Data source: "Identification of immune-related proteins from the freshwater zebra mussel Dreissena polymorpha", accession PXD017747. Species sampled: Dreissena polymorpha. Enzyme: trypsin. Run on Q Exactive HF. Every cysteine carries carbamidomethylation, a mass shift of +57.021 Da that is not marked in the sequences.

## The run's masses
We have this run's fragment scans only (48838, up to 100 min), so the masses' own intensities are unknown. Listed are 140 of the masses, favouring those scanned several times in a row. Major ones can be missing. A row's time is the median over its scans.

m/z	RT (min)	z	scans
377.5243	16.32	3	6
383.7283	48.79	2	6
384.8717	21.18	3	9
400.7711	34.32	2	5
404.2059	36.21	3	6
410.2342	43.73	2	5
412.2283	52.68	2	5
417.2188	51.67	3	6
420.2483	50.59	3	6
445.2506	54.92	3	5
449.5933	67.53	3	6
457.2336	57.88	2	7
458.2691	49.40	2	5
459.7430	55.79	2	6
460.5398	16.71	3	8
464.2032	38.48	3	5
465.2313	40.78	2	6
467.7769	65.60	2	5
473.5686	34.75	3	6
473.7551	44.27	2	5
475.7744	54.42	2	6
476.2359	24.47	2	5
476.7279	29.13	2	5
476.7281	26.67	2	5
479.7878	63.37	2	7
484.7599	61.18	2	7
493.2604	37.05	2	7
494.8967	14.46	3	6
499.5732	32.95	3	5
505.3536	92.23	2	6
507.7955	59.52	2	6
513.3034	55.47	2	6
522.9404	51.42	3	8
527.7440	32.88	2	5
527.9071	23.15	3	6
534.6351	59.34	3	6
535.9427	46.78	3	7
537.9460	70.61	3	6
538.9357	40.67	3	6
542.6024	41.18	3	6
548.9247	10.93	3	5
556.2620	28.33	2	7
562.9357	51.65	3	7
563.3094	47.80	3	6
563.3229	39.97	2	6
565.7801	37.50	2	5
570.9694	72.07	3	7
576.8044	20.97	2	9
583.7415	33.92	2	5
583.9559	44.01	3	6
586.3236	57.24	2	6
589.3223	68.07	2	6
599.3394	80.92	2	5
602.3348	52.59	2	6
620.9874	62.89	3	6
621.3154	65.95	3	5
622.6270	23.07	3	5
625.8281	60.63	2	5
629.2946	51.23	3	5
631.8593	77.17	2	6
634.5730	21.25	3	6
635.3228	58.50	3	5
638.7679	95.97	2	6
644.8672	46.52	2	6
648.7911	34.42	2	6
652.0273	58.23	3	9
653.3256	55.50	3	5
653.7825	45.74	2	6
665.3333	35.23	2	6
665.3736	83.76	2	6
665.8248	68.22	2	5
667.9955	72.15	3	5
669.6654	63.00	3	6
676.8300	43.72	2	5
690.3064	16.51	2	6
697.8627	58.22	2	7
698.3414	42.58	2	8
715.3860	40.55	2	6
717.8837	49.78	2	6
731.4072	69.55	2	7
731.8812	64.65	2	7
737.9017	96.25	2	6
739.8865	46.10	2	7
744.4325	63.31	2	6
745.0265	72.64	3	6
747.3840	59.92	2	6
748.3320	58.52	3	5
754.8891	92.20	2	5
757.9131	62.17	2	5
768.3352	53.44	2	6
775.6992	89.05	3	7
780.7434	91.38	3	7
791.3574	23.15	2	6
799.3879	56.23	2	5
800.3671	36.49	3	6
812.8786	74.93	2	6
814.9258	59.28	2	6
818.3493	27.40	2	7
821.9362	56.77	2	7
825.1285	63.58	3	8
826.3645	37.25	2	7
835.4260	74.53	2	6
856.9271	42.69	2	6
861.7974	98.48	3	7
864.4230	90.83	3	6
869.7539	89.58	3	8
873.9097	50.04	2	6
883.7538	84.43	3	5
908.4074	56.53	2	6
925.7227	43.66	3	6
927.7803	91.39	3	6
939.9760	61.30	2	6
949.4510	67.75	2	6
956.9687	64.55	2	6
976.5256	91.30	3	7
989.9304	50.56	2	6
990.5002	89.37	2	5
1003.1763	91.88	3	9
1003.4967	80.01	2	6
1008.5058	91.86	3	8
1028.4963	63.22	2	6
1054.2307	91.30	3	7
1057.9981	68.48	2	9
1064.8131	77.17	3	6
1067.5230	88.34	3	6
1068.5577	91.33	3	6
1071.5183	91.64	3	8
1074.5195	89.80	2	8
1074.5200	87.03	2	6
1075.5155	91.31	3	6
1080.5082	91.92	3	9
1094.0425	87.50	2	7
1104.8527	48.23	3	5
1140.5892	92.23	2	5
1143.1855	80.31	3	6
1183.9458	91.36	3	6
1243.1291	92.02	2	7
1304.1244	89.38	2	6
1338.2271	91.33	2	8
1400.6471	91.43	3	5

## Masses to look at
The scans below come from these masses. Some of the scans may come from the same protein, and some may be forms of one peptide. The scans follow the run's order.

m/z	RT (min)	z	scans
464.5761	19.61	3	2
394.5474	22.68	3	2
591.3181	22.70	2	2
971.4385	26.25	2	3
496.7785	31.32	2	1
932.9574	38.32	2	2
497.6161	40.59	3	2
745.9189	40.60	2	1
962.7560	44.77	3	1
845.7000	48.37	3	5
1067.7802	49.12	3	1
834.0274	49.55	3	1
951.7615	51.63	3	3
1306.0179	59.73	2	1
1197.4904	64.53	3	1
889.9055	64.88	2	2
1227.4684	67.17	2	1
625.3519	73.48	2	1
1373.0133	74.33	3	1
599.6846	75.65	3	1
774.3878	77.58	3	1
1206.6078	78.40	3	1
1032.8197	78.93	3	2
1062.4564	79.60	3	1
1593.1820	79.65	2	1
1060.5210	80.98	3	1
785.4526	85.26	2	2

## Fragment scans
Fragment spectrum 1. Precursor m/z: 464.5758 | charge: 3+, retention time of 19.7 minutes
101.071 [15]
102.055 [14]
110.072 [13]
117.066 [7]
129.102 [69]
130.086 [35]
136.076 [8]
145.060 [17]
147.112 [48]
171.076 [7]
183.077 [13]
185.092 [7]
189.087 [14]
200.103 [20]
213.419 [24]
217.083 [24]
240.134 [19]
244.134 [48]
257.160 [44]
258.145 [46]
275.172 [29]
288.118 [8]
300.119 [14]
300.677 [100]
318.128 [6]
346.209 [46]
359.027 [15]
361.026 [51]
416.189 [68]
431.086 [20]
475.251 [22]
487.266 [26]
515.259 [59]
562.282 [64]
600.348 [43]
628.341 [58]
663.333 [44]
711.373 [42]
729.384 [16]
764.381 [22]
Shortlist:
* SGDRVLTTSEAQK, probability 99%
Source protein: Uncharacterized protein (DPMN_176532, A0A9D4E9N2)
Identified fragments:
m/z 101.07: imm Q
m/z 102.06: imm E
m/z 117.07: a2
m/z 129.10: y1-H2O
m/z 130.09: y1-NH3
m/z 145.06: b2
m/z 147.11: y1
m/z 171.08: int(TS-H2O)
m/z 189.09: int(TS)
m/z 200.10: int(AQ)
m/z 217.08: int(SE)
m/z 257.16: y2-H2O
m/z 258.15: y2-NH3
m/z 275.17: y2
m/z 288.12: int(SEA)
m/z 300.12: int(TSE-H2O)
m/z 318.13: int(TSE)
m/z 346.21: y3
m/z 416.19: b4
m/z 475.25: y4
m/z 487.27: a5
m/z 515.26: b5
m/z 562.28: y5
m/z 600.35: a6
m/z 628.34: b6
m/z 663.33: y6
m/z 711.37: b7-H2O
m/z 729.38: b7
m/z 764.38: y7

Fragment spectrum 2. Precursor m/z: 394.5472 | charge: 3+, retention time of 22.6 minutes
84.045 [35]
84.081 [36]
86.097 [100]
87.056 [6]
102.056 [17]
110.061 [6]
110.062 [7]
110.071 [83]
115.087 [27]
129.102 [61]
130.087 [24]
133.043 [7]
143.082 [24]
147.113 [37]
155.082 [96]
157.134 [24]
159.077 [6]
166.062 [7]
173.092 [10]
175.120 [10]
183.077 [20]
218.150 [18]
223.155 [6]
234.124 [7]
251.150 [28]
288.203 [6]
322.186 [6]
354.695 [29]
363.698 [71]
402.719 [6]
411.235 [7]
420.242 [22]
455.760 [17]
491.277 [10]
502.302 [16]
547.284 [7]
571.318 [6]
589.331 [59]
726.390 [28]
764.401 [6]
Shortlist:
* EAAALHSGLNAK, probability 99%
Source protein: Uncharacterized protein (DPMN_176532, A0A9D4E9N2)
Identified fragments:
m/z 84.05: imm E-H2O
m/z 84.08: imm K-NH3
m/z 86.10: imm L/I
m/z 87.06: imm N
m/z 102.06: a1
m/z 110.07: imm H
m/z 115.09: int(AA-CO)
m/z 129.10: y1-H2O
m/z 130.09: y1-NH3
m/z 143.08: int(AA)
m/z 147.11: y1
m/z 173.09: a2
m/z 183.08: b2-H2O
m/z 218.15: y2
m/z 223.16: int(LH-CO)
m/z 251.15: int(LH)
m/z 322.19: int(ALH)
m/z 354.70: y7-H2O++
m/z 363.70: y7++
m/z 411.24: y8-H2O++
m/z 420.24: y8++
m/z 455.76: y9++
m/z 491.28: y10++
m/z 502.30: y5
m/z 571.32: y6-H2O
m/z 589.33: y6
m/z 726.39: y7

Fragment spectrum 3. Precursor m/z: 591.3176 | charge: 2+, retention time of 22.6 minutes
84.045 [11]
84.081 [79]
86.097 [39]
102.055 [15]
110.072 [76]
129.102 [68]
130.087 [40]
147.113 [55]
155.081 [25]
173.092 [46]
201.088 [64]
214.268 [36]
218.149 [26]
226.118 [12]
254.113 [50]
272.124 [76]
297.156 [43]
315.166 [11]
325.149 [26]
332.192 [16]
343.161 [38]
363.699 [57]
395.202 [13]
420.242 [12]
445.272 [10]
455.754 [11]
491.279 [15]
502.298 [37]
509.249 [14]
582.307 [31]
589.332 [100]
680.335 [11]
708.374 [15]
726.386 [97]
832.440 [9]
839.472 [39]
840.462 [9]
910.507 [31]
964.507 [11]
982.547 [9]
The same neutral mass as scan 2, in a different charge state and at about the same time. Recurring here: that scan's y2, y5, y6, y7, y7++, y8++, y9++ and y10++.
Shortlist:
* EAAALHSGLNAK, probability 99%
Source protein: Uncharacterized protein (DPMN_176532, A0A9D4E9N2)
Identified fragments:
m/z 84.05: imm E-H2O
m/z 84.08: imm K-NH3
m/z 86.10: imm L/I
m/z 102.06: a1
m/z 110.07: imm H
m/z 129.10: y1-H2O
m/z 130.09: y1-NH3
m/z 147.11: y1
m/z 173.09: a2
m/z 201.09: b2
m/z 218.15: y2
m/z 254.11: b3-H2O
m/z 272.12: b3
m/z 297.16: b6++
m/z 315.17: y3-NH3
m/z 325.15: b4-H2O
m/z 332.19: y3
m/z 343.16: b4
m/z 363.70: y7++
m/z 395.20: int(LHSG)
m/z 420.24: y8++
m/z 445.27: y4
m/z 455.75: y9++
m/z 491.28: y10++
m/z 502.30: y5
m/z 582.31: prec-H2O++
m/z 589.33: y6
m/z 680.34: b7
m/z 708.37: y7-H2O
m/z 726.39: y7
m/z 832.44: b9-H2O
m/z 839.47: y8
m/z 910.51: y9
m/z 964.51: y10-NH3

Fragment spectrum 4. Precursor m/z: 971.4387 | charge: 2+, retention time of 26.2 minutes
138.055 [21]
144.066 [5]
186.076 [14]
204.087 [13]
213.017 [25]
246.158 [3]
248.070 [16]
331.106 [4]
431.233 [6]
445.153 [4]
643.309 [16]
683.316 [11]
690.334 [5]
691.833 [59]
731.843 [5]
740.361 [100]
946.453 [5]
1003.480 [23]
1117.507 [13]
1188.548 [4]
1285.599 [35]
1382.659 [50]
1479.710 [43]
Shortlist:
* SCTNPPPANGGAQCVGQAR, probability 99%
Source protein: Uncharacterized protein (DPMN_176532, A0A9D4E9N2)
Identified fragments:
m/z 246.16: y2
m/z 248.07: b2
m/z 331.11: b3-H2O
m/z 431.23: y4
m/z 445.15: b4-H2O
m/z 643.31: y13++
m/z 683.32: y14-NH3++
m/z 690.33: y6
m/z 691.83: y14++
m/z 731.84: y15-NH3++
m/z 740.36: y15++
m/z 946.45: y9
m/z 1003.48: y10
m/z 1117.51: y11
m/z 1188.55: y12
m/z 1285.60: y13
m/z 1382.66: y14
m/z 1479.71: y15

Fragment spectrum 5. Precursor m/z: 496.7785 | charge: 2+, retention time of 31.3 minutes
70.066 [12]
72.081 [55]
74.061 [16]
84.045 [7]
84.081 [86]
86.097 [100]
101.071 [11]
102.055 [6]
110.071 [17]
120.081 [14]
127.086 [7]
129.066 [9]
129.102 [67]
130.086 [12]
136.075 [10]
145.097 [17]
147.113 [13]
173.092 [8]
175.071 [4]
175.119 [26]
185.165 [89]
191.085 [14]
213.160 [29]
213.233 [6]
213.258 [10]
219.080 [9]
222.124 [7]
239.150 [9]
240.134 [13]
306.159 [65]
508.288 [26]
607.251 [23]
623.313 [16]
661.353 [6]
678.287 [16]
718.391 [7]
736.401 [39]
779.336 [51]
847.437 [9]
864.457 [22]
Shortlist:
* KQLDFVSR, probability 99%
Source protein: Uncharacterized protein (DPMN_176532, A0A9D4E9N2)
Identified fragments:
m/z 72.08: imm V
m/z 84.05: imm Q-NH3
m/z 84.08: imm K-NH3
m/z 86.10: imm L/I
m/z 101.07: imm Q
m/z 120.08: imm F
m/z 175.12: y1
m/z 239.15: b2-H2O
m/z 240.13: b2-NH3
m/z 508.29: y4
m/z 623.31: y5
m/z 718.39: y6-H2O
m/z 736.40: y6
m/z 847.44: y7-NH3
m/z 864.46: y7

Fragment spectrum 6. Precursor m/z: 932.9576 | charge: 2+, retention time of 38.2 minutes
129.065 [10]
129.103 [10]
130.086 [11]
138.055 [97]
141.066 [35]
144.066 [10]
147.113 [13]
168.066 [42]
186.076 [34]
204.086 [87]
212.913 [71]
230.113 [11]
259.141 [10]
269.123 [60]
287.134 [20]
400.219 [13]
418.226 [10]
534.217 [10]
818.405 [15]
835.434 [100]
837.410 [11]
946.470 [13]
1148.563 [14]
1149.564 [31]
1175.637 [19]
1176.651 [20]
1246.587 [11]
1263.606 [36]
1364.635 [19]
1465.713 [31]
Shortlist:
* GTQLTTN(deam)GQQPGTYNGVK, probability 70%
* GTQLTTNGQ(deam)QPGTYNGVK, probability 15%
* another sequence or form, probability 15%
The fragments leave the site open.
Source protein: Uncharacterized protein (DPMN_176532, A0A9D4E9N2)
Identified fragments, taking the likeliest candidate:
m/z 129.10: y1-H2O
m/z 130.09: y1-NH3
m/z 141.07: b2-H2O
m/z 147.11: y1
m/z 230.11: int(TQ)
m/z 259.14: a3
m/z 269.12: b3-H2O
m/z 287.13: b3
m/z 400.22: b4
m/z 818.41: y8-NH3
m/z 835.43: y8
m/z 946.47: y9-NH3
m/z 1148.56: y11
m/z 1246.59: y12-NH3
m/z 1263.61: y12
m/z 1364.64: y13
m/z 1465.71: y14

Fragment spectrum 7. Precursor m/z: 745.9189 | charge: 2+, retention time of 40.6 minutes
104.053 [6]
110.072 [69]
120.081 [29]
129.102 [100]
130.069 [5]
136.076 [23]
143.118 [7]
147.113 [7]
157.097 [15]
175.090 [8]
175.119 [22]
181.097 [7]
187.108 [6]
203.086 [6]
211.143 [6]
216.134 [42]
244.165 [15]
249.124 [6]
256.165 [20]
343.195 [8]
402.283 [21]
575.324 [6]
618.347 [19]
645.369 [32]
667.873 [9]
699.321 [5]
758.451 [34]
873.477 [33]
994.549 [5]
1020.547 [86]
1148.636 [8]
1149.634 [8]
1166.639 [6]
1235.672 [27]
Shortlist:
* GVVSKFDIGADKVR, probability 99%
Source protein: Uncharacterized protein (DPMN_176532, A0A9D4E9N2)
Identified fragments:
m/z 120.08: imm F
m/z 129.10: a2
m/z 157.10: b2
m/z 175.12: y1
m/z 187.11: int(VS)
m/z 216.13: int(SK)
m/z 256.17: b3
m/z 343.20: b4
m/z 402.28: y3
m/z 645.37: y6
m/z 667.87: y12++
m/z 758.45: y7
m/z 873.48: y8
m/z 1020.55: y9
m/z 1148.64: y10
m/z 1149.63: y10 iso1
m/z 1235.67: y11

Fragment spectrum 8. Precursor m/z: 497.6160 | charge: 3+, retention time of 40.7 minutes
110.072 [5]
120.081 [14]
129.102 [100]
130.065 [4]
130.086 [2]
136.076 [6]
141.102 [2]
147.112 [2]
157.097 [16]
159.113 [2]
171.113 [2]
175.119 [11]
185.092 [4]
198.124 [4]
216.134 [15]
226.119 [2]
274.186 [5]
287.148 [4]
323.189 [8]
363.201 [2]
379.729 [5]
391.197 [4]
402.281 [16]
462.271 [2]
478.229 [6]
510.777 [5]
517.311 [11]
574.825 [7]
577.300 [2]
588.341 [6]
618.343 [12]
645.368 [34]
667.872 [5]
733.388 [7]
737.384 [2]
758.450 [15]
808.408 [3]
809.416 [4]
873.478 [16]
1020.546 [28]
Same neutral mass as scan 7, at another charge and at about the same time. Shared peaks include scan 7's b2, y1, y3, y6, y7, y8, y9 and y12++.
Shortlist:
* GVVSKFDIGADKVR, probability 99%
Source protein: Uncharacterized protein (DPMN_176532, A0A9D4E9N2)
Identified fragments:
m/z 120.08: imm F
m/z 129.10: a2
m/z 157.10: b2
m/z 171.11: int(IG)
m/z 175.12: y1
m/z 198.12: int(SK-H2O)
m/z 216.13: int(SK)
m/z 274.19: y2
m/z 323.19: y6++
m/z 363.20: int(SKF)
m/z 379.73: y7++
m/z 391.20: int(KFD)
m/z 402.28: y3
m/z 462.27: int(VSKF)
m/z 478.23: int(SKFD)
m/z 510.78: y9++
m/z 517.31: y4
m/z 574.83: y10++
m/z 588.34: y5
m/z 618.34: y11++
m/z 645.37: y6
m/z 667.87: y12++
m/z 733.39: b7
m/z 758.45: y7
m/z 873.48: y8
m/z 1020.55: y9

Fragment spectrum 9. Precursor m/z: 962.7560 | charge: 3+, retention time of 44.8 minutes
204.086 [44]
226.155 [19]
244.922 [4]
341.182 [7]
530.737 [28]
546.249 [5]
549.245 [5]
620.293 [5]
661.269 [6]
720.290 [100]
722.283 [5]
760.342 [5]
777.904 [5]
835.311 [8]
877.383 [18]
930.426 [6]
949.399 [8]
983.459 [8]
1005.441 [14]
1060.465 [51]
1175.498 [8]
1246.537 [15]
Shortlist:
* CPKYDNVPATCSFVADPKDPQCCR isolated at M+1, probability 90%
Source protein: Uncharacterized protein (DPMN_176532, A0A9D4E9N2)
Identified fragments:
m/z 226.16: int(PK)
m/z 341.18: int(DPK)
m/z 530.74: y8++
m/z 549.25: b4
m/z 720.29: y5
m/z 835.31: y6
m/z 877.38: b7
m/z 1060.47: y8
m/z 1175.50: y9
m/z 1246.54: y10

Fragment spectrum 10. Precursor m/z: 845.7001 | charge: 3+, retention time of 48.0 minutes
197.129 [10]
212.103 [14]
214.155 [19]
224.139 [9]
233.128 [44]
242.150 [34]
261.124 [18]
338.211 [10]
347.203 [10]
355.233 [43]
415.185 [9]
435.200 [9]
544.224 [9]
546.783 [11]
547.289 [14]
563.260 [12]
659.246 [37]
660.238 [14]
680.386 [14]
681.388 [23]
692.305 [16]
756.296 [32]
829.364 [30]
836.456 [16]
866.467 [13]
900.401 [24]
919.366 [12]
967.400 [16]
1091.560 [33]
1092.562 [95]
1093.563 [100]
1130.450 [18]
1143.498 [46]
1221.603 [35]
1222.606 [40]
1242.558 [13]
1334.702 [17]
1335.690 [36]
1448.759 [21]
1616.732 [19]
Shortlist:
* YPPGTCQDPNYVGWAHEQCQK, probability 99%
Source protein: Uncharacterized protein (DPMN_176532, A0A9D4E9N2)
Identified fragments:
m/z 233.13: a2
m/z 261.12: b2
m/z 415.19: y6++
m/z 435.20: y3
m/z 563.26: y4
m/z 659.25: int(PGTCQD)
m/z 692.31: y5
m/z 829.36: y6
m/z 900.40: y7
m/z 919.37: b8
m/z 1130.45: b10
m/z 1143.50: y9
m/z 1242.56: y10
m/z 1616.73: y13
Further peaks fit a co-eluting peptide: QLLIEPEGQPHVATR (2+, m/z 844.46): b2 242.15, y3 347.20, b3 355.23, y6 680.39, y10 1091.56

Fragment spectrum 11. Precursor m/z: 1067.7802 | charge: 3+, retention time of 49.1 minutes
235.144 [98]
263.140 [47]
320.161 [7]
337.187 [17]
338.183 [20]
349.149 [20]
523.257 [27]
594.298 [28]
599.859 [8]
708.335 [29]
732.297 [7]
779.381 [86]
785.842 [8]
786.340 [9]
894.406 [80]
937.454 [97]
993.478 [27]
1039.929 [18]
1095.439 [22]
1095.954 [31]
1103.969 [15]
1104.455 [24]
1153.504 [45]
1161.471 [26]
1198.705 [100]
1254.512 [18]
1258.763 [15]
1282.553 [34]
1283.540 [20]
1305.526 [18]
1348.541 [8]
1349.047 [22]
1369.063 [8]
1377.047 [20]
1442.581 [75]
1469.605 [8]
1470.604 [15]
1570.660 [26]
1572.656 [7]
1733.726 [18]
Shortlist:
* VYGQGSTWDQGCQYKCECVDANAGQYR isolated at M+1, probability 99%
Source protein: Uncharacterized protein (DPMN_176532, A0A9D4E9N2)
Identified fragments:
m/z 235.14: a2
m/z 263.14: b2
m/z 320.16: b3
m/z 338.18: y2
m/z 349.15: int(YGQ)
m/z 523.26: y4
m/z 594.30: y5
m/z 708.34: y6
m/z 779.38: y7
m/z 785.84: y13++
m/z 786.34: y13++ iso1
m/z 894.41: y8
m/z 993.48: y9
m/z 1039.93: y17++
m/z 1095.44: b18-H2O++
m/z 1103.97: y18++
m/z 1153.50: y10
m/z 1161.47: y19++
m/z 1254.51: y20++
m/z 1282.55: y11
m/z 1348.54: y22++
m/z 1349.05: y22++ iso1
m/z 1377.05: y23++
m/z 1442.58: y12
m/z 1469.61: y25++
m/z 1570.66: y13
m/z 1733.73: y14

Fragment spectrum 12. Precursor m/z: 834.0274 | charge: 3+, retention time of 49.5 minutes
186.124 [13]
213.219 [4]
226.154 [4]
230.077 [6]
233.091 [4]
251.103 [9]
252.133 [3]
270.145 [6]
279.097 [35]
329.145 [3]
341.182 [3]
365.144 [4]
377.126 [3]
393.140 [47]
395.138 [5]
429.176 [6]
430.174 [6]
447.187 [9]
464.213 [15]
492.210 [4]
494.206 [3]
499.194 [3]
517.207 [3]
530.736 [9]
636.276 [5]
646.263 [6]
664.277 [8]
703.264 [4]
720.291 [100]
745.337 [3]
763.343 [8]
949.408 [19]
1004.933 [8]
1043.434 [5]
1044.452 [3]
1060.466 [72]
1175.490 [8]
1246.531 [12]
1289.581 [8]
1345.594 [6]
Shortlist:
* YDNVPATCSFVADPKDPQCCR, probability 90%
Source protein: Uncharacterized protein (DPMN_176532, A0A9D4E9N2)
Identified fragments:
m/z 226.15: int(PK)
m/z 230.08: int(DN)
m/z 251.10: a2
m/z 252.13: int(PAT-H2O)
m/z 270.15: int(PAT)
m/z 279.10: b2
m/z 329.15: int(DNV)
m/z 341.18: int(DPK)
m/z 365.14: a3
m/z 377.13: int(CSF-H2O)
m/z 393.14: b3
m/z 395.14: int(CSF)
m/z 430.17: int(PATC)
m/z 464.21: a4
m/z 492.21: b4
m/z 494.21: int(CSFV)
m/z 517.21: int(PATCS)
m/z 530.74: y8++
m/z 664.28: int(PATCSF)
m/z 703.26: y5-NH3
m/z 720.29: y5
m/z 1004.93: y17++
m/z 1043.43: y8-NH3
m/z 1060.47: y8
m/z 1175.49: y9
m/z 1246.53: y10
m/z 1345.59: y11

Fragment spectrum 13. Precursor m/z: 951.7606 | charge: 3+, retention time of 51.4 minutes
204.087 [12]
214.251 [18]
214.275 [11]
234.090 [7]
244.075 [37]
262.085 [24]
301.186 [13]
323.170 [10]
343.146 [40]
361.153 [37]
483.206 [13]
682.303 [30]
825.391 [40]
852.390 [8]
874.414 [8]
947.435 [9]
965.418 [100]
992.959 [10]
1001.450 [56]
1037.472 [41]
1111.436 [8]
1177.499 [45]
Shortlist:
* CTVYTNIPPQCTLQPDPADSCCKK, probability 90%
Source protein: Uncharacterized protein (DPMN_176532, A0A9D4E9N2)
Identified fragments:
m/z 234.09: a2
m/z 244.08: b2-H2O
m/z 262.09: b2
m/z 323.17: int(PPQ)
m/z 343.15: b3-H2O
m/z 361.15: b3
m/z 483.21: y8++
m/z 682.30: y5
m/z 852.39: b7
m/z 965.42: y8
m/z 1001.45: y17++
m/z 1177.50: y10

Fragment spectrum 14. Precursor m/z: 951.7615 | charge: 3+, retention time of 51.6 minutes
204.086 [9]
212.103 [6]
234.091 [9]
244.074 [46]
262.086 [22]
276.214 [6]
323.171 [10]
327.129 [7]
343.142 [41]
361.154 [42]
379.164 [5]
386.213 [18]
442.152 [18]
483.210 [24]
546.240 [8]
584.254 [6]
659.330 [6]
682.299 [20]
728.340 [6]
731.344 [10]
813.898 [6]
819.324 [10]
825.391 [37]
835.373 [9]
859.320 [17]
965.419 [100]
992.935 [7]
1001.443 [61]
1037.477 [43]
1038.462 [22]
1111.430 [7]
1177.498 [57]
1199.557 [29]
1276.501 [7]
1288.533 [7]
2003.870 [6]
Same precursor as scan 13 and at about the same time. Shared peaks include that scan's b2, b3, y5, y8, y8++, y10 and y17++.
Shortlist:
* CTVYTNIPPQCTLQPDPADSCCKK, probability 90%
Source protein: Uncharacterized protein (DPMN_176532, A0A9D4E9N2)
Identified fragments:
m/z 234.09: a2
m/z 244.07: b2-H2O
m/z 262.09: b2
m/z 323.17: int(PPQ)
m/z 343.14: b3-H2O
m/z 361.15: b3
m/z 379.16: int(YTN)
m/z 483.21: y8++
m/z 682.30: y5
m/z 728.34: int(PQCTLQ)
m/z 835.37: b7-NH3
m/z 965.42: y8
m/z 992.94: y17-NH3++
m/z 1001.44: y17++
m/z 1177.50: y10
m/z 1288.53: y11-NH3

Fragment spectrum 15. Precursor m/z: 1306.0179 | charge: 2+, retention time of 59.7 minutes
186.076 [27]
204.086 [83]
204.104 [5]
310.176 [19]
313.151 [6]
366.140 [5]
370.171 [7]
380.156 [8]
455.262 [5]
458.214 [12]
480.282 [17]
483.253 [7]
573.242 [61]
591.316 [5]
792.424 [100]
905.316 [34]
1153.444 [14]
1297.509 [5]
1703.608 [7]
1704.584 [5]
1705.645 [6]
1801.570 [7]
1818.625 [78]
Shortlist:
* RWDDGCDFTCTCEDPSQGLYK isolated at M+1, probability 90%
Source protein: Uncharacterized protein (DPMN_176532, A0A9D4E9N2)
Identified fragments:
m/z 310.18: y2
m/z 313.15: int(PSQ)
m/z 370.17: int(PSQG)
m/z 458.21: b3
m/z 480.28: y4
m/z 483.25: int(PSQGL)
m/z 573.24: b4
m/z 591.32: y5-NH3
m/z 792.42: y7
m/z 905.32: b7
m/z 1153.44: b9
m/z 1801.57: b14-NH3
m/z 1818.63: b14

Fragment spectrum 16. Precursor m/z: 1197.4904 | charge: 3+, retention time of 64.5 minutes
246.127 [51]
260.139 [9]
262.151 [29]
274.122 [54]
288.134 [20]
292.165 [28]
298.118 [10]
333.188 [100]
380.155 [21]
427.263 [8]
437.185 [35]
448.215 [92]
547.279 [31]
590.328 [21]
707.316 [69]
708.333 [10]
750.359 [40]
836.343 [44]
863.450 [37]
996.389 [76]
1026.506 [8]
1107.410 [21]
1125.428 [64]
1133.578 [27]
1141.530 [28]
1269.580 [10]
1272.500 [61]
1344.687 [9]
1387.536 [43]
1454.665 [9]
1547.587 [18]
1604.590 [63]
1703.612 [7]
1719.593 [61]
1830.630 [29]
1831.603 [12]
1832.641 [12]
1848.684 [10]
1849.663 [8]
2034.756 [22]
Shortlist:
* CLYKGQIYDQGQTWQDGCDFECECVDASR isolated at M+2, probability 90%
* CLYKGQIYDQGQTWQ(deam)DGCDFECECVDASR isolated at M+1, probability 5%
The 1 Da shift has two readings: isotope or deamidation.
Source protein: Uncharacterized protein (DPMN_176532, A0A9D4E9N2)
Identified fragments, taking the likeliest candidate:
m/z 246.13: a2
m/z 260.14: int(TW-CO)
m/z 262.15: y2
m/z 274.12: b2
m/z 288.13: int(TW)
m/z 292.17: int(YK)
m/z 333.19: y3
m/z 427.26: int(KGQI)
m/z 437.19: b3
m/z 448.22: y4
m/z 547.28: y5
m/z 707.32: y6
m/z 750.36: b6
m/z 836.34: y7
m/z 863.45: b7
m/z 996.39: y8
m/z 1026.51: b8
m/z 1107.41: y9-H2O
m/z 1125.43: y9
m/z 1141.53: b9
m/z 1269.58: b10
m/z 1272.50: y10
m/z 1387.54: y11
m/z 1454.67: b12
m/z 1604.59: y13
m/z 1719.59: y14
m/z 1830.63: y15-NH3

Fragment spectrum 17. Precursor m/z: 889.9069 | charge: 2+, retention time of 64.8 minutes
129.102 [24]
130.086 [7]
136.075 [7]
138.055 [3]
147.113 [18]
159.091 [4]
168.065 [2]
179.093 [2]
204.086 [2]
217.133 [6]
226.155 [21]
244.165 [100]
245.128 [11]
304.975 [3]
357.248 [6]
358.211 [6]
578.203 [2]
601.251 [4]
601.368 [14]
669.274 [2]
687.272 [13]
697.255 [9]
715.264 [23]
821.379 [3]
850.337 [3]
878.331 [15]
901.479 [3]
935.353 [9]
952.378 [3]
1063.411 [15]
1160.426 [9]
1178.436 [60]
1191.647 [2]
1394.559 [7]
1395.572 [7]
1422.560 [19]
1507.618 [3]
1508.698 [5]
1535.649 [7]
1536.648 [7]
Shortlist: none found

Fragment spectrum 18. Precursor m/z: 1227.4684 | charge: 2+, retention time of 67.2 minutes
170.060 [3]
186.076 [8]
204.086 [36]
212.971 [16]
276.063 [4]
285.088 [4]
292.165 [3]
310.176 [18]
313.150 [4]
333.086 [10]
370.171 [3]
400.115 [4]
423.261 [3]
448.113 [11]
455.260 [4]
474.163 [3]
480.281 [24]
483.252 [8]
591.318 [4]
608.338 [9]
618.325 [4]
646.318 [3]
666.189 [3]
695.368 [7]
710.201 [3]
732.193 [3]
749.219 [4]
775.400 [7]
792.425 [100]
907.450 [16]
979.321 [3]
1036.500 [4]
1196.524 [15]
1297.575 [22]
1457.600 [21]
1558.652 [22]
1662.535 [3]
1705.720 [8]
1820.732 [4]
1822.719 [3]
Shortlist:
* WDDGCDFTCTCEDPSQGLYK, probability 99%
Source protein: Uncharacterized protein (DPMN_176532, A0A9D4E9N2)
Identified fragments:
m/z 276.06: int(CD)
m/z 292.17: y2-H2O
m/z 310.18: y2
m/z 313.15: int(PSQ)
m/z 333.09: int(DGC)
m/z 370.17: int(PSQG)
m/z 423.26: y3
m/z 448.11: int(DDGC)
m/z 474.16: b4
m/z 480.28: y4
m/z 591.32: y5-NH3
m/z 608.34: y5
m/z 646.32: int(PSQGLY)
m/z 695.37: y6
m/z 749.22: b6
m/z 775.40: y7-NH3
m/z 792.43: y7
m/z 907.45: y8
m/z 979.32: b8-H2O
m/z 1036.50: y9
m/z 1196.52: y10
m/z 1297.58: y11
m/z 1457.60: y12
m/z 1558.65: y13
m/z 1705.72: y14
m/z 1820.73: y15

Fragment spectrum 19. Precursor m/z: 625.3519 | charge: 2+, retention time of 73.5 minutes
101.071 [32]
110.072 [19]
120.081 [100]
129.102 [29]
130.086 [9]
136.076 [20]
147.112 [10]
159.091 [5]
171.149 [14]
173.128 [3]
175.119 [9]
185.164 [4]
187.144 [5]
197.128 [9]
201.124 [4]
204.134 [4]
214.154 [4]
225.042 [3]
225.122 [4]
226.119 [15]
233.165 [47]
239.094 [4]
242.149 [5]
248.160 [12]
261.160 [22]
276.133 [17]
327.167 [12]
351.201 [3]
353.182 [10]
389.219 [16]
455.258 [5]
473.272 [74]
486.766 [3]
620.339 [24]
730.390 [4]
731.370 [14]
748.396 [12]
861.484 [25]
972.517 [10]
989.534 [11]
Shortlist:
* LFQIQFPQTK, probability 99%
Source protein: Maestro heat-like repeat-containing protein family member 1 (DPMN_177843, A0A9D4IM11)
Identified fragments:
m/z 101.07: imm Q
m/z 120.08: imm F
m/z 129.10: y1-H2O
m/z 130.09: y1-NH3
m/z 147.11: y1
m/z 214.15: int(QI-CO)
m/z 226.12: int(PQ)
m/z 233.17: a2
m/z 242.15: int(QI)
m/z 248.16: y2
m/z 261.16: b2
m/z 276.13: int(FQ)
m/z 327.17: int(PQT)
m/z 389.22: b3
m/z 455.26: y4-H2O
m/z 473.27: y4
m/z 486.77: y8-NH3++
m/z 620.34: y5
m/z 730.39: y6-H2O
m/z 731.37: y6-NH3
m/z 748.40: y6
m/z 861.48: y7
m/z 972.52: y8-NH3
m/z 989.53: y8

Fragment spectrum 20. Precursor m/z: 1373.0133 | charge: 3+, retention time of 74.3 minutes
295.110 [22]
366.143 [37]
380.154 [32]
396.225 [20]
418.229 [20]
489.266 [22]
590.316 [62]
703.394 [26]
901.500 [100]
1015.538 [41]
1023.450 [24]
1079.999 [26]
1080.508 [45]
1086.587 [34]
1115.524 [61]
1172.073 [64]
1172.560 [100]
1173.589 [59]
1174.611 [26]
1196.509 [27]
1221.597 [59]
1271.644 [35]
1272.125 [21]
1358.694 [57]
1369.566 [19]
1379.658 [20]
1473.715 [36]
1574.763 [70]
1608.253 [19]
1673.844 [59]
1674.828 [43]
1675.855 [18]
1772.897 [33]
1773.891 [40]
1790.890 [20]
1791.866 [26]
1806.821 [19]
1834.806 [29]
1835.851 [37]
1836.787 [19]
Shortlist:
* YMATDSFTAAHGDRPNVPNIAIVVTDGQSANPTLTAAEAK isolated at M+2, probability 99%
Source protein: Uncharacterized protein (DPMN_176532, A0A9D4E9N2)
Identified fragments:
m/z 295.11: b2
m/z 366.14: b3
m/z 396.23: int(PNIA)
m/z 418.23: y4
m/z 489.27: y5
m/z 590.32: y6
m/z 703.39: y7
m/z 901.50: y9
m/z 1015.54: y10
m/z 1023.45: b19++
m/z 1080.00: b20++
m/z 1080.51: b20++ iso1
m/z 1086.59: y11
m/z 1115.52: b21++
m/z 1172.07: b22++
m/z 1173.59: y12
m/z 1196.51: b11
m/z 1221.60: b23++
m/z 1358.69: y14
m/z 1473.72: y15
m/z 1574.76: y16
m/z 1673.84: y17
m/z 1772.90: y18
m/z 1773.89: y18 iso1
m/z 1806.82: a17
m/z 1834.81: b17

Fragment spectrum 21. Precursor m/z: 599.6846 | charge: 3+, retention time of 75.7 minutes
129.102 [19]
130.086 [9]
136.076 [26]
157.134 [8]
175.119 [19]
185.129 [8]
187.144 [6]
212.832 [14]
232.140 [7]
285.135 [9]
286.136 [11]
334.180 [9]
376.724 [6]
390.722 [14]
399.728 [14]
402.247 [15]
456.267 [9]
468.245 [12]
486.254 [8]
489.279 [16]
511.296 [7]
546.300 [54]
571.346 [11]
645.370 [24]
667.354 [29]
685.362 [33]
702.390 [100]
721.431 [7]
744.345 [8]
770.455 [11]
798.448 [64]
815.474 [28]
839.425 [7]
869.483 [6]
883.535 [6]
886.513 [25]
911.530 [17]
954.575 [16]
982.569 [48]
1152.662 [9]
Shortlist:
* ARDAGITLLAIGVGSGIGR, probability 99%
Source protein: Uncharacterized protein (DPMN_176532, A0A9D4E9N2)
Identified fragments:
m/z 157.13: int(LA-CO)
m/z 175.12: y1
m/z 185.13: int(LA)
m/z 232.14: y2
m/z 334.18: b7-H2O++
m/z 390.72: b8-H2O++
m/z 399.73: b8++
m/z 402.25: y4
m/z 456.27: b9++
m/z 489.28: y5
m/z 546.30: y6
m/z 645.37: y7
m/z 667.35: b7-H2O
m/z 685.36: b7
m/z 702.39: y8
m/z 770.46: a8
m/z 798.45: b8
m/z 815.47: y9
m/z 869.48: y10-NH3
m/z 883.54: a9
m/z 886.51: y10
m/z 911.53: b9
m/z 954.58: a10
m/z 982.57: b10

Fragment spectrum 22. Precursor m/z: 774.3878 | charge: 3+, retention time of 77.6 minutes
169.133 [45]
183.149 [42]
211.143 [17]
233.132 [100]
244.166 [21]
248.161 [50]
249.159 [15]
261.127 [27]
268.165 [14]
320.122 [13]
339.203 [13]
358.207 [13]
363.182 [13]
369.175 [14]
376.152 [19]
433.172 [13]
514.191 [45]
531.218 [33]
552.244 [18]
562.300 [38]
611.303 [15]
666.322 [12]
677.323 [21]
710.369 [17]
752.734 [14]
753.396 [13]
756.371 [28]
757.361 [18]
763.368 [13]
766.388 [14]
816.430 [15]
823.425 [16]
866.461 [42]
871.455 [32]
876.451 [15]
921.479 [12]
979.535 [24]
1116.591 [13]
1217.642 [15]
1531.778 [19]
Shortlist:
* M(ox)IDGFPIGAADTHIGVVTFDTK, probability 99%
Source protein: Uncharacterized protein (DPMN_176532, A0A9D4E9N2)
Identified fragments:
m/z 183.15: int(PI-CO)
m/z 211.14: int(PI)
m/z 233.13: a2
m/z 248.16: y2
m/z 261.13: b2
m/z 268.17: int(PIG)
m/z 320.12: int(DGF)
m/z 339.20: int(PIGA)
m/z 363.18: y3
m/z 369.18: b4-CH4SO
m/z 376.15: b3
m/z 433.17: b4
m/z 611.30: y5
m/z 710.37: y6
m/z 766.39: y15++
m/z 866.46: y8
m/z 871.46: y17++
m/z 979.54: y9
m/z 1116.59: y10
m/z 1217.64: y11
m/z 1531.78: y15

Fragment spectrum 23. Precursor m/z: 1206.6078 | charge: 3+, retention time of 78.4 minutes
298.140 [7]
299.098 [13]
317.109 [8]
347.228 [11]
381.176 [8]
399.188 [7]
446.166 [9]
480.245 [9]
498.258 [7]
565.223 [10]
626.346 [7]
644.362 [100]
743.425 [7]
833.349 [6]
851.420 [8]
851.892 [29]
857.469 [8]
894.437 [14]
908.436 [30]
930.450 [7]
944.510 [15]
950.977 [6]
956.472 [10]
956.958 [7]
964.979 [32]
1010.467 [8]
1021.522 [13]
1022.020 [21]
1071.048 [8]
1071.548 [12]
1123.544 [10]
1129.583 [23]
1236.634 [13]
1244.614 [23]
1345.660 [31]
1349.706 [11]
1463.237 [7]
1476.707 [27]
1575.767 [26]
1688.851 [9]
Shortlist:
* DNSFTKPAGDRDNVANILIVMTDGQSNVPAETVK isolated at M+1, probability 90%
Source protein: Uncharacterized protein (DPMN_176532, A0A9D4E9N2)
Identified fragments:
m/z 298.14: int(PAE)
m/z 299.10: b3-H2O
m/z 317.11: b3
m/z 347.23: y3
m/z 399.19: int(PAET)
m/z 446.17: b4-H2O
m/z 498.26: int(PAETV)
m/z 565.22: b5
m/z 626.35: y6-H2O
m/z 644.36: y6
m/z 743.43: y7
m/z 851.89: b16++
m/z 857.47: y8
m/z 908.44: b17++
m/z 944.51: y9
m/z 956.47: b18-NH3++
m/z 964.98: b18++
m/z 1021.52: b19++
m/z 1022.02: b19++ iso1
m/z 1071.05: b20++
m/z 1071.55: b20++ iso1
m/z 1129.58: y11
m/z 1244.61: y12
m/z 1345.66: y13
m/z 1476.71: y14
m/z 1575.77: y15
m/z 1688.85: y16

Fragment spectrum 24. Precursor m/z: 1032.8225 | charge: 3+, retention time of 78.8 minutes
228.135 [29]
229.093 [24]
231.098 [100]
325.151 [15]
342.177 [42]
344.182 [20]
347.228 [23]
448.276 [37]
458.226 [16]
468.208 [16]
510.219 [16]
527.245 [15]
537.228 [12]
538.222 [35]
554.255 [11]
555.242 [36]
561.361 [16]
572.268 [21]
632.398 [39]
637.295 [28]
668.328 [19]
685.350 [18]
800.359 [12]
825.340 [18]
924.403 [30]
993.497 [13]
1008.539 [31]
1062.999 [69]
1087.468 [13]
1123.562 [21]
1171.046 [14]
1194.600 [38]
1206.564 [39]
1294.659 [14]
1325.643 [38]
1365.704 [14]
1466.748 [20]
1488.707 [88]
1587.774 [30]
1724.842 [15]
Shortlist:
* TELNNIATDPDSTHVYMADNFDALTSLK, probability 99%
Source protein: Uncharacterized protein (DPMN_176532, A0A9D4E9N2)
Identified fragments:
m/z 228.14: int(LN)
m/z 229.09: int(NN)
m/z 231.10: b2
m/z 342.18: int(LNN)
m/z 344.18: b3
m/z 347.23: y3
m/z 448.28: y4
m/z 458.23: b4
m/z 538.22: int(PDSTH)
m/z 554.26: b5-H2O
m/z 555.24: b5-NH3
m/z 561.36: y5
m/z 572.27: b5
m/z 632.40: y6
m/z 637.30: int(PDSTHV)
m/z 668.33: b6-NH3
m/z 685.35: b6
m/z 1008.54: y9
m/z 1063.00: y19++
m/z 1123.56: y10
m/z 1171.05: y21++
m/z 1194.60: y11
m/z 1206.56: y22++
m/z 1325.64: y12
m/z 1488.71: y13
m/z 1587.77: y14
m/z 1724.84: y15

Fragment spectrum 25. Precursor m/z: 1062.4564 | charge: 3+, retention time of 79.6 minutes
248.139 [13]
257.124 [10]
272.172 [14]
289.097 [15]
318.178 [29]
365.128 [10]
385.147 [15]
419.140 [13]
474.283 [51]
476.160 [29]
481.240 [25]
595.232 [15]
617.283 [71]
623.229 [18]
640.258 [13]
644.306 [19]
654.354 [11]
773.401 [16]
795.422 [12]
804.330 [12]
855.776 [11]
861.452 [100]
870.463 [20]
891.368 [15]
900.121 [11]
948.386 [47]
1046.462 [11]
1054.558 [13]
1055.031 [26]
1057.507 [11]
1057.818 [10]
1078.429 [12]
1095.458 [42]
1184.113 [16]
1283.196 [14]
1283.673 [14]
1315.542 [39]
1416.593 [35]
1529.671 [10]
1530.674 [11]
Shortlist:
* QFCGFCSLGNQQQTLTGYFGSCYYNGK, probability 90%
Source protein: Uncharacterized protein (DPMN_176532, A0A9D4E9N2)
Identified fragments:
m/z 248.14: a2
m/z 257.12: int(QQ)
m/z 318.18: y3
m/z 365.13: int(FCG)
m/z 419.14: b3-NH3
m/z 476.16: b4-NH3
m/z 481.24: y4
m/z 623.23: b5-NH3
m/z 640.26: b5
m/z 644.31: y5
m/z 804.33: y6
m/z 891.37: y7
m/z 948.39: y8
m/z 1078.43: y9-NH3
m/z 1095.46: y9
m/z 1315.54: y11
m/z 1416.59: y12
m/z 1529.67: y13
m/z 1530.67: y13 iso1

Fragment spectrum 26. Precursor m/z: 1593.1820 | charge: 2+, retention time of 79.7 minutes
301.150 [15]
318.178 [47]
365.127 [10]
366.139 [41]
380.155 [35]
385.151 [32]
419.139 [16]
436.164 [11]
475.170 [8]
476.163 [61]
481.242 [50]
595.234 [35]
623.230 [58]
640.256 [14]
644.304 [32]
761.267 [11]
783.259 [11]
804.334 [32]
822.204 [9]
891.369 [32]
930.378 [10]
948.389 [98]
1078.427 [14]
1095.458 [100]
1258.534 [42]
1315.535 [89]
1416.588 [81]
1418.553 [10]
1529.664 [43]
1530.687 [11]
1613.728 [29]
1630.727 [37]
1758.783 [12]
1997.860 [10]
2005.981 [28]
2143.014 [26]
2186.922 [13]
The same neutral mass as scan 25, in a different charge state and at about the same time. Shared peaks include that scan's y5, y6, y7, y8, y9, y11, y12 and y13.
Shortlist:
* QFCGFCSLGNQQQTLTGYFGSCYYNGK, probability 99%
Source protein: Uncharacterized protein (DPMN_176532, A0A9D4E9N2)
Identified fragments:
m/z 301.15: y3-NH3
m/z 318.18: y3
m/z 365.13: int(FCG)
m/z 419.14: b3-NH3
m/z 436.16: b3
m/z 475.17: b4-H2O
m/z 476.16: b4-NH3
m/z 481.24: y4
m/z 623.23: b5-NH3
m/z 640.26: b5
m/z 644.30: y5
m/z 783.26: b6-NH3
m/z 804.33: y6
m/z 891.37: y7
m/z 930.38: y8-H2O
m/z 948.39: y8
m/z 1078.43: y9-NH3
m/z 1095.46: y9
m/z 1258.53: y10
m/z 1315.54: y11
m/z 1416.59: y12
m/z 1529.66: y13
m/z 1630.73: y14
m/z 1758.78: y15
m/z 1997.86: y17-NH3

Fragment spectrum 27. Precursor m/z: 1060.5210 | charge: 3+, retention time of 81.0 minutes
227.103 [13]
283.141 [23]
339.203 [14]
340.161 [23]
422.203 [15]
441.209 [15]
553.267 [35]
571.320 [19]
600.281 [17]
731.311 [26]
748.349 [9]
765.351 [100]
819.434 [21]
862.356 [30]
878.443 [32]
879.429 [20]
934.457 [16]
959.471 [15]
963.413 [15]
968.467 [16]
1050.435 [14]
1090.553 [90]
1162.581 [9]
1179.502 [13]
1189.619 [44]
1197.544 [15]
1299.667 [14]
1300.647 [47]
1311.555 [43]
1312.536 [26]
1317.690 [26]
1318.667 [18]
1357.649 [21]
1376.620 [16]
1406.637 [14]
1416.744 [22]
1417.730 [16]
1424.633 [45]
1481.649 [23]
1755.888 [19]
Shortlist:
* TFVHDMMTSFNIGPNAVQVGVDTFHSTVK, probability 90%
Source protein: Uncharacterized protein (DPMN_176532, A0A9D4E9N2)
Identified fragments:
m/z 283.14: int(PNA)
m/z 340.16: int(GPNA)
m/z 571.32: y5
m/z 600.28: b5
m/z 731.31: b6
m/z 819.43: y7
m/z 862.36: b7
m/z 878.44: y17++
m/z 934.46: y8
m/z 963.41: b8
m/z 1050.44: b9
m/z 1090.55: y10
m/z 1179.50: b10-H2O
m/z 1189.62: y11
m/z 1299.67: y12-H2O
m/z 1300.65: y12-NH3
m/z 1311.56: b11
m/z 1317.69: y12
m/z 1406.64: b12-H2O
m/z 1416.74: y13
m/z 1424.63: b12
m/z 1481.65: b13
m/z 1755.89: y17

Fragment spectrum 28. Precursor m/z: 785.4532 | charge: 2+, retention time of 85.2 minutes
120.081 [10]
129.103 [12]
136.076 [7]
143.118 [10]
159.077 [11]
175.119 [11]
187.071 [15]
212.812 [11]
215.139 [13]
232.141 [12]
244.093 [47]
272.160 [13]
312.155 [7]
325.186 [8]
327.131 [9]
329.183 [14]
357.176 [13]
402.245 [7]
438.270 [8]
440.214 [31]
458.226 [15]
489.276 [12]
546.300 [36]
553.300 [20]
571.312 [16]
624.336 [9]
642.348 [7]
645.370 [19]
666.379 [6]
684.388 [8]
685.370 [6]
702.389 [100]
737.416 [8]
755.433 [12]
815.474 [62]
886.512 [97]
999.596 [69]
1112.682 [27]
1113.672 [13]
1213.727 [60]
Relative to scan 21, the neutral mass is about 227.14 Da lighter. Shared peaks include that scan's y2, y4, y5, y6, y7, y8, y9 and y10. Shifted by that mass: that scan's b7 to 458.23 (b5 here), b8 to 571.31 (b6 here), b9 to 684.39 (b7 here), b10 to 755.43 (b8 here).
Shortlist:
* DAGITLLAIGVGSGIGR, probability 99%
Source protein: Uncharacterized protein (DPMN_176532, A0A9D4E9N2)
Identified fragments:
m/z 159.08: a2
m/z 175.12: y1
m/z 187.07: b2
m/z 215.14: int(IT)
m/z 232.14: y2
m/z 244.09: b3
m/z 272.16: int(GIT)
m/z 329.18: a4
m/z 357.18: b4
m/z 402.25: y4
m/z 440.21: b5-H2O
m/z 458.23: b5
m/z 489.28: y5
m/z 546.30: y6
m/z 553.30: b6-H2O
m/z 571.31: b6
m/z 645.37: y7
m/z 666.38: b7-H2O
m/z 684.39: b7
m/z 685.37: y8-NH3
m/z 702.39: y8
m/z 737.42: b8-H2O
m/z 755.43: b8
m/z 815.47: y9
m/z 886.51: y10
m/z 999.60: y11
m/z 1112.68: y12
m/z 1213.73: y13

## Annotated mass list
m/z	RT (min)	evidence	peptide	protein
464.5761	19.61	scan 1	SGDRVLTTSEAQK	Uncharacterized protein (A0A9D4E9N2)
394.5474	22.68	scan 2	EAAALHSGLNAK	Uncharacterized protein (A0A9D4E9N2)
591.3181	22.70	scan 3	EAAALHSGLNAK	Uncharacterized protein (A0A9D4E9N2)
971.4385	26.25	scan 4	SCTNPPPANGGAQCVGQAR	Uncharacterized protein (A0A9D4E9N2)
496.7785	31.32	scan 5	KQLDFVSR	Uncharacterized protein (A0A9D4E9N2)
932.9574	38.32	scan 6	GTQLTTN(deam)GQQPGTYNGVK (site uncertain)	Uncharacterized protein (A0A9D4E9N2)
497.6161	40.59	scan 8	GVVSKFDIGADKVR	Uncharacterized protein (A0A9D4E9N2)
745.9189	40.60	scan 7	GVVSKFDIGADKVR	Uncharacterized protein (A0A9D4E9N2)
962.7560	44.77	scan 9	CPKYDNVPATCSFVADPKDPQCCR isolated at M+1	Uncharacterized protein (A0A9D4E9N2)
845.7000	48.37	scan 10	YPPGTCQDPNYVGWAHEQCQK	Uncharacterized protein (A0A9D4E9N2)
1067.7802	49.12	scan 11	VYGQGSTWDQGCQYKCECVDANAGQYR isolated at M+1	Uncharacterized protein (A0A9D4E9N2)
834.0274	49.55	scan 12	YDNVPATCSFVADPKDPQCCR	Uncharacterized protein (A0A9D4E9N2)
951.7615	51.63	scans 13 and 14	CTVYTNIPPQCTLQPDPADSCCKK	Uncharacterized protein (A0A9D4E9N2)
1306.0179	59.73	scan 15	RWDDGCDFTCTCEDPSQGLYK isolated at M+1	Uncharacterized protein (A0A9D4E9N2)
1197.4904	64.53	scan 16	CLYKGQIYDQGQTWQDGCDFECECVDASR isolated at M+2	Uncharacterized protein (A0A9D4E9N2)
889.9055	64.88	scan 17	no label	-
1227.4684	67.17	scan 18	WDDGCDFTCTCEDPSQGLYK	Uncharacterized protein (A0A9D4E9N2)
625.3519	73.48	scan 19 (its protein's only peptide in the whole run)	LFQIQFPQTK	Maestro heat-like repeat-containing protein family member 1 (A0A9D4IM11) (rests on one peptide)
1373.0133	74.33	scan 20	YMATDSFTAAHGDRPNVPNIAIVVTDGQSANPTLTAAEAK isolated at M+2	Uncharacterized protein (A0A9D4E9N2)
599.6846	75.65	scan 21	ARDAGITLLAIGVGSGIGR	Uncharacterized protein (A0A9D4E9N2)
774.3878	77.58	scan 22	M(ox)IDGFPIGAADTHIGVVTFDTK	Uncharacterized protein (A0A9D4E9N2)
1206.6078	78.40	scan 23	DNSFTKPAGDRDNVANILIVMTDGQSNVPAETVK isolated at M+1	Uncharacterized protein (A0A9D4E9N2)
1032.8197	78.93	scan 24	TELNNIATDPDSTHVYMADNFDALTSLK	Uncharacterized protein (A0A9D4E9N2)
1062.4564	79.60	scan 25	QFCGFCSLGNQQQTLTGYFGSCYYNGK	Uncharacterized protein (A0A9D4E9N2)
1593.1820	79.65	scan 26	QFCGFCSLGNQQQTLTGYFGSCYYNGK	Uncharacterized protein (A0A9D4E9N2)
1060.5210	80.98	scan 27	TFVHDMMTSFNIGPNAVQVGVDTFHSTVK	Uncharacterized protein (A0A9D4E9N2)
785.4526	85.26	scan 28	DAGITLLAIGVGSGIGR	Uncharacterized protein (A0A9D4E9N2)

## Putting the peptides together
- Scans 1, 2, 3, 4, 5, 6, 7, 8, 9, 10, 11, 12, 13, 14, 15, 16, 18, 20, 21, 22, 23, 24, 25, 26, 27 and 28: 22 peptides of Uncharacterized protein (DPMN_176532, A0A9D4E9N2). These scans cover residues 53-60, 123-168, 243-261, 329-350, 527-555, 591-630, 632-678, 729-742, 817-829, 980-1006, 1066-1083, 1188-1208, 1350-1370, 1467-1493, 1498-1521, 1586-1609 and 1652-1680 of its 1687 residues.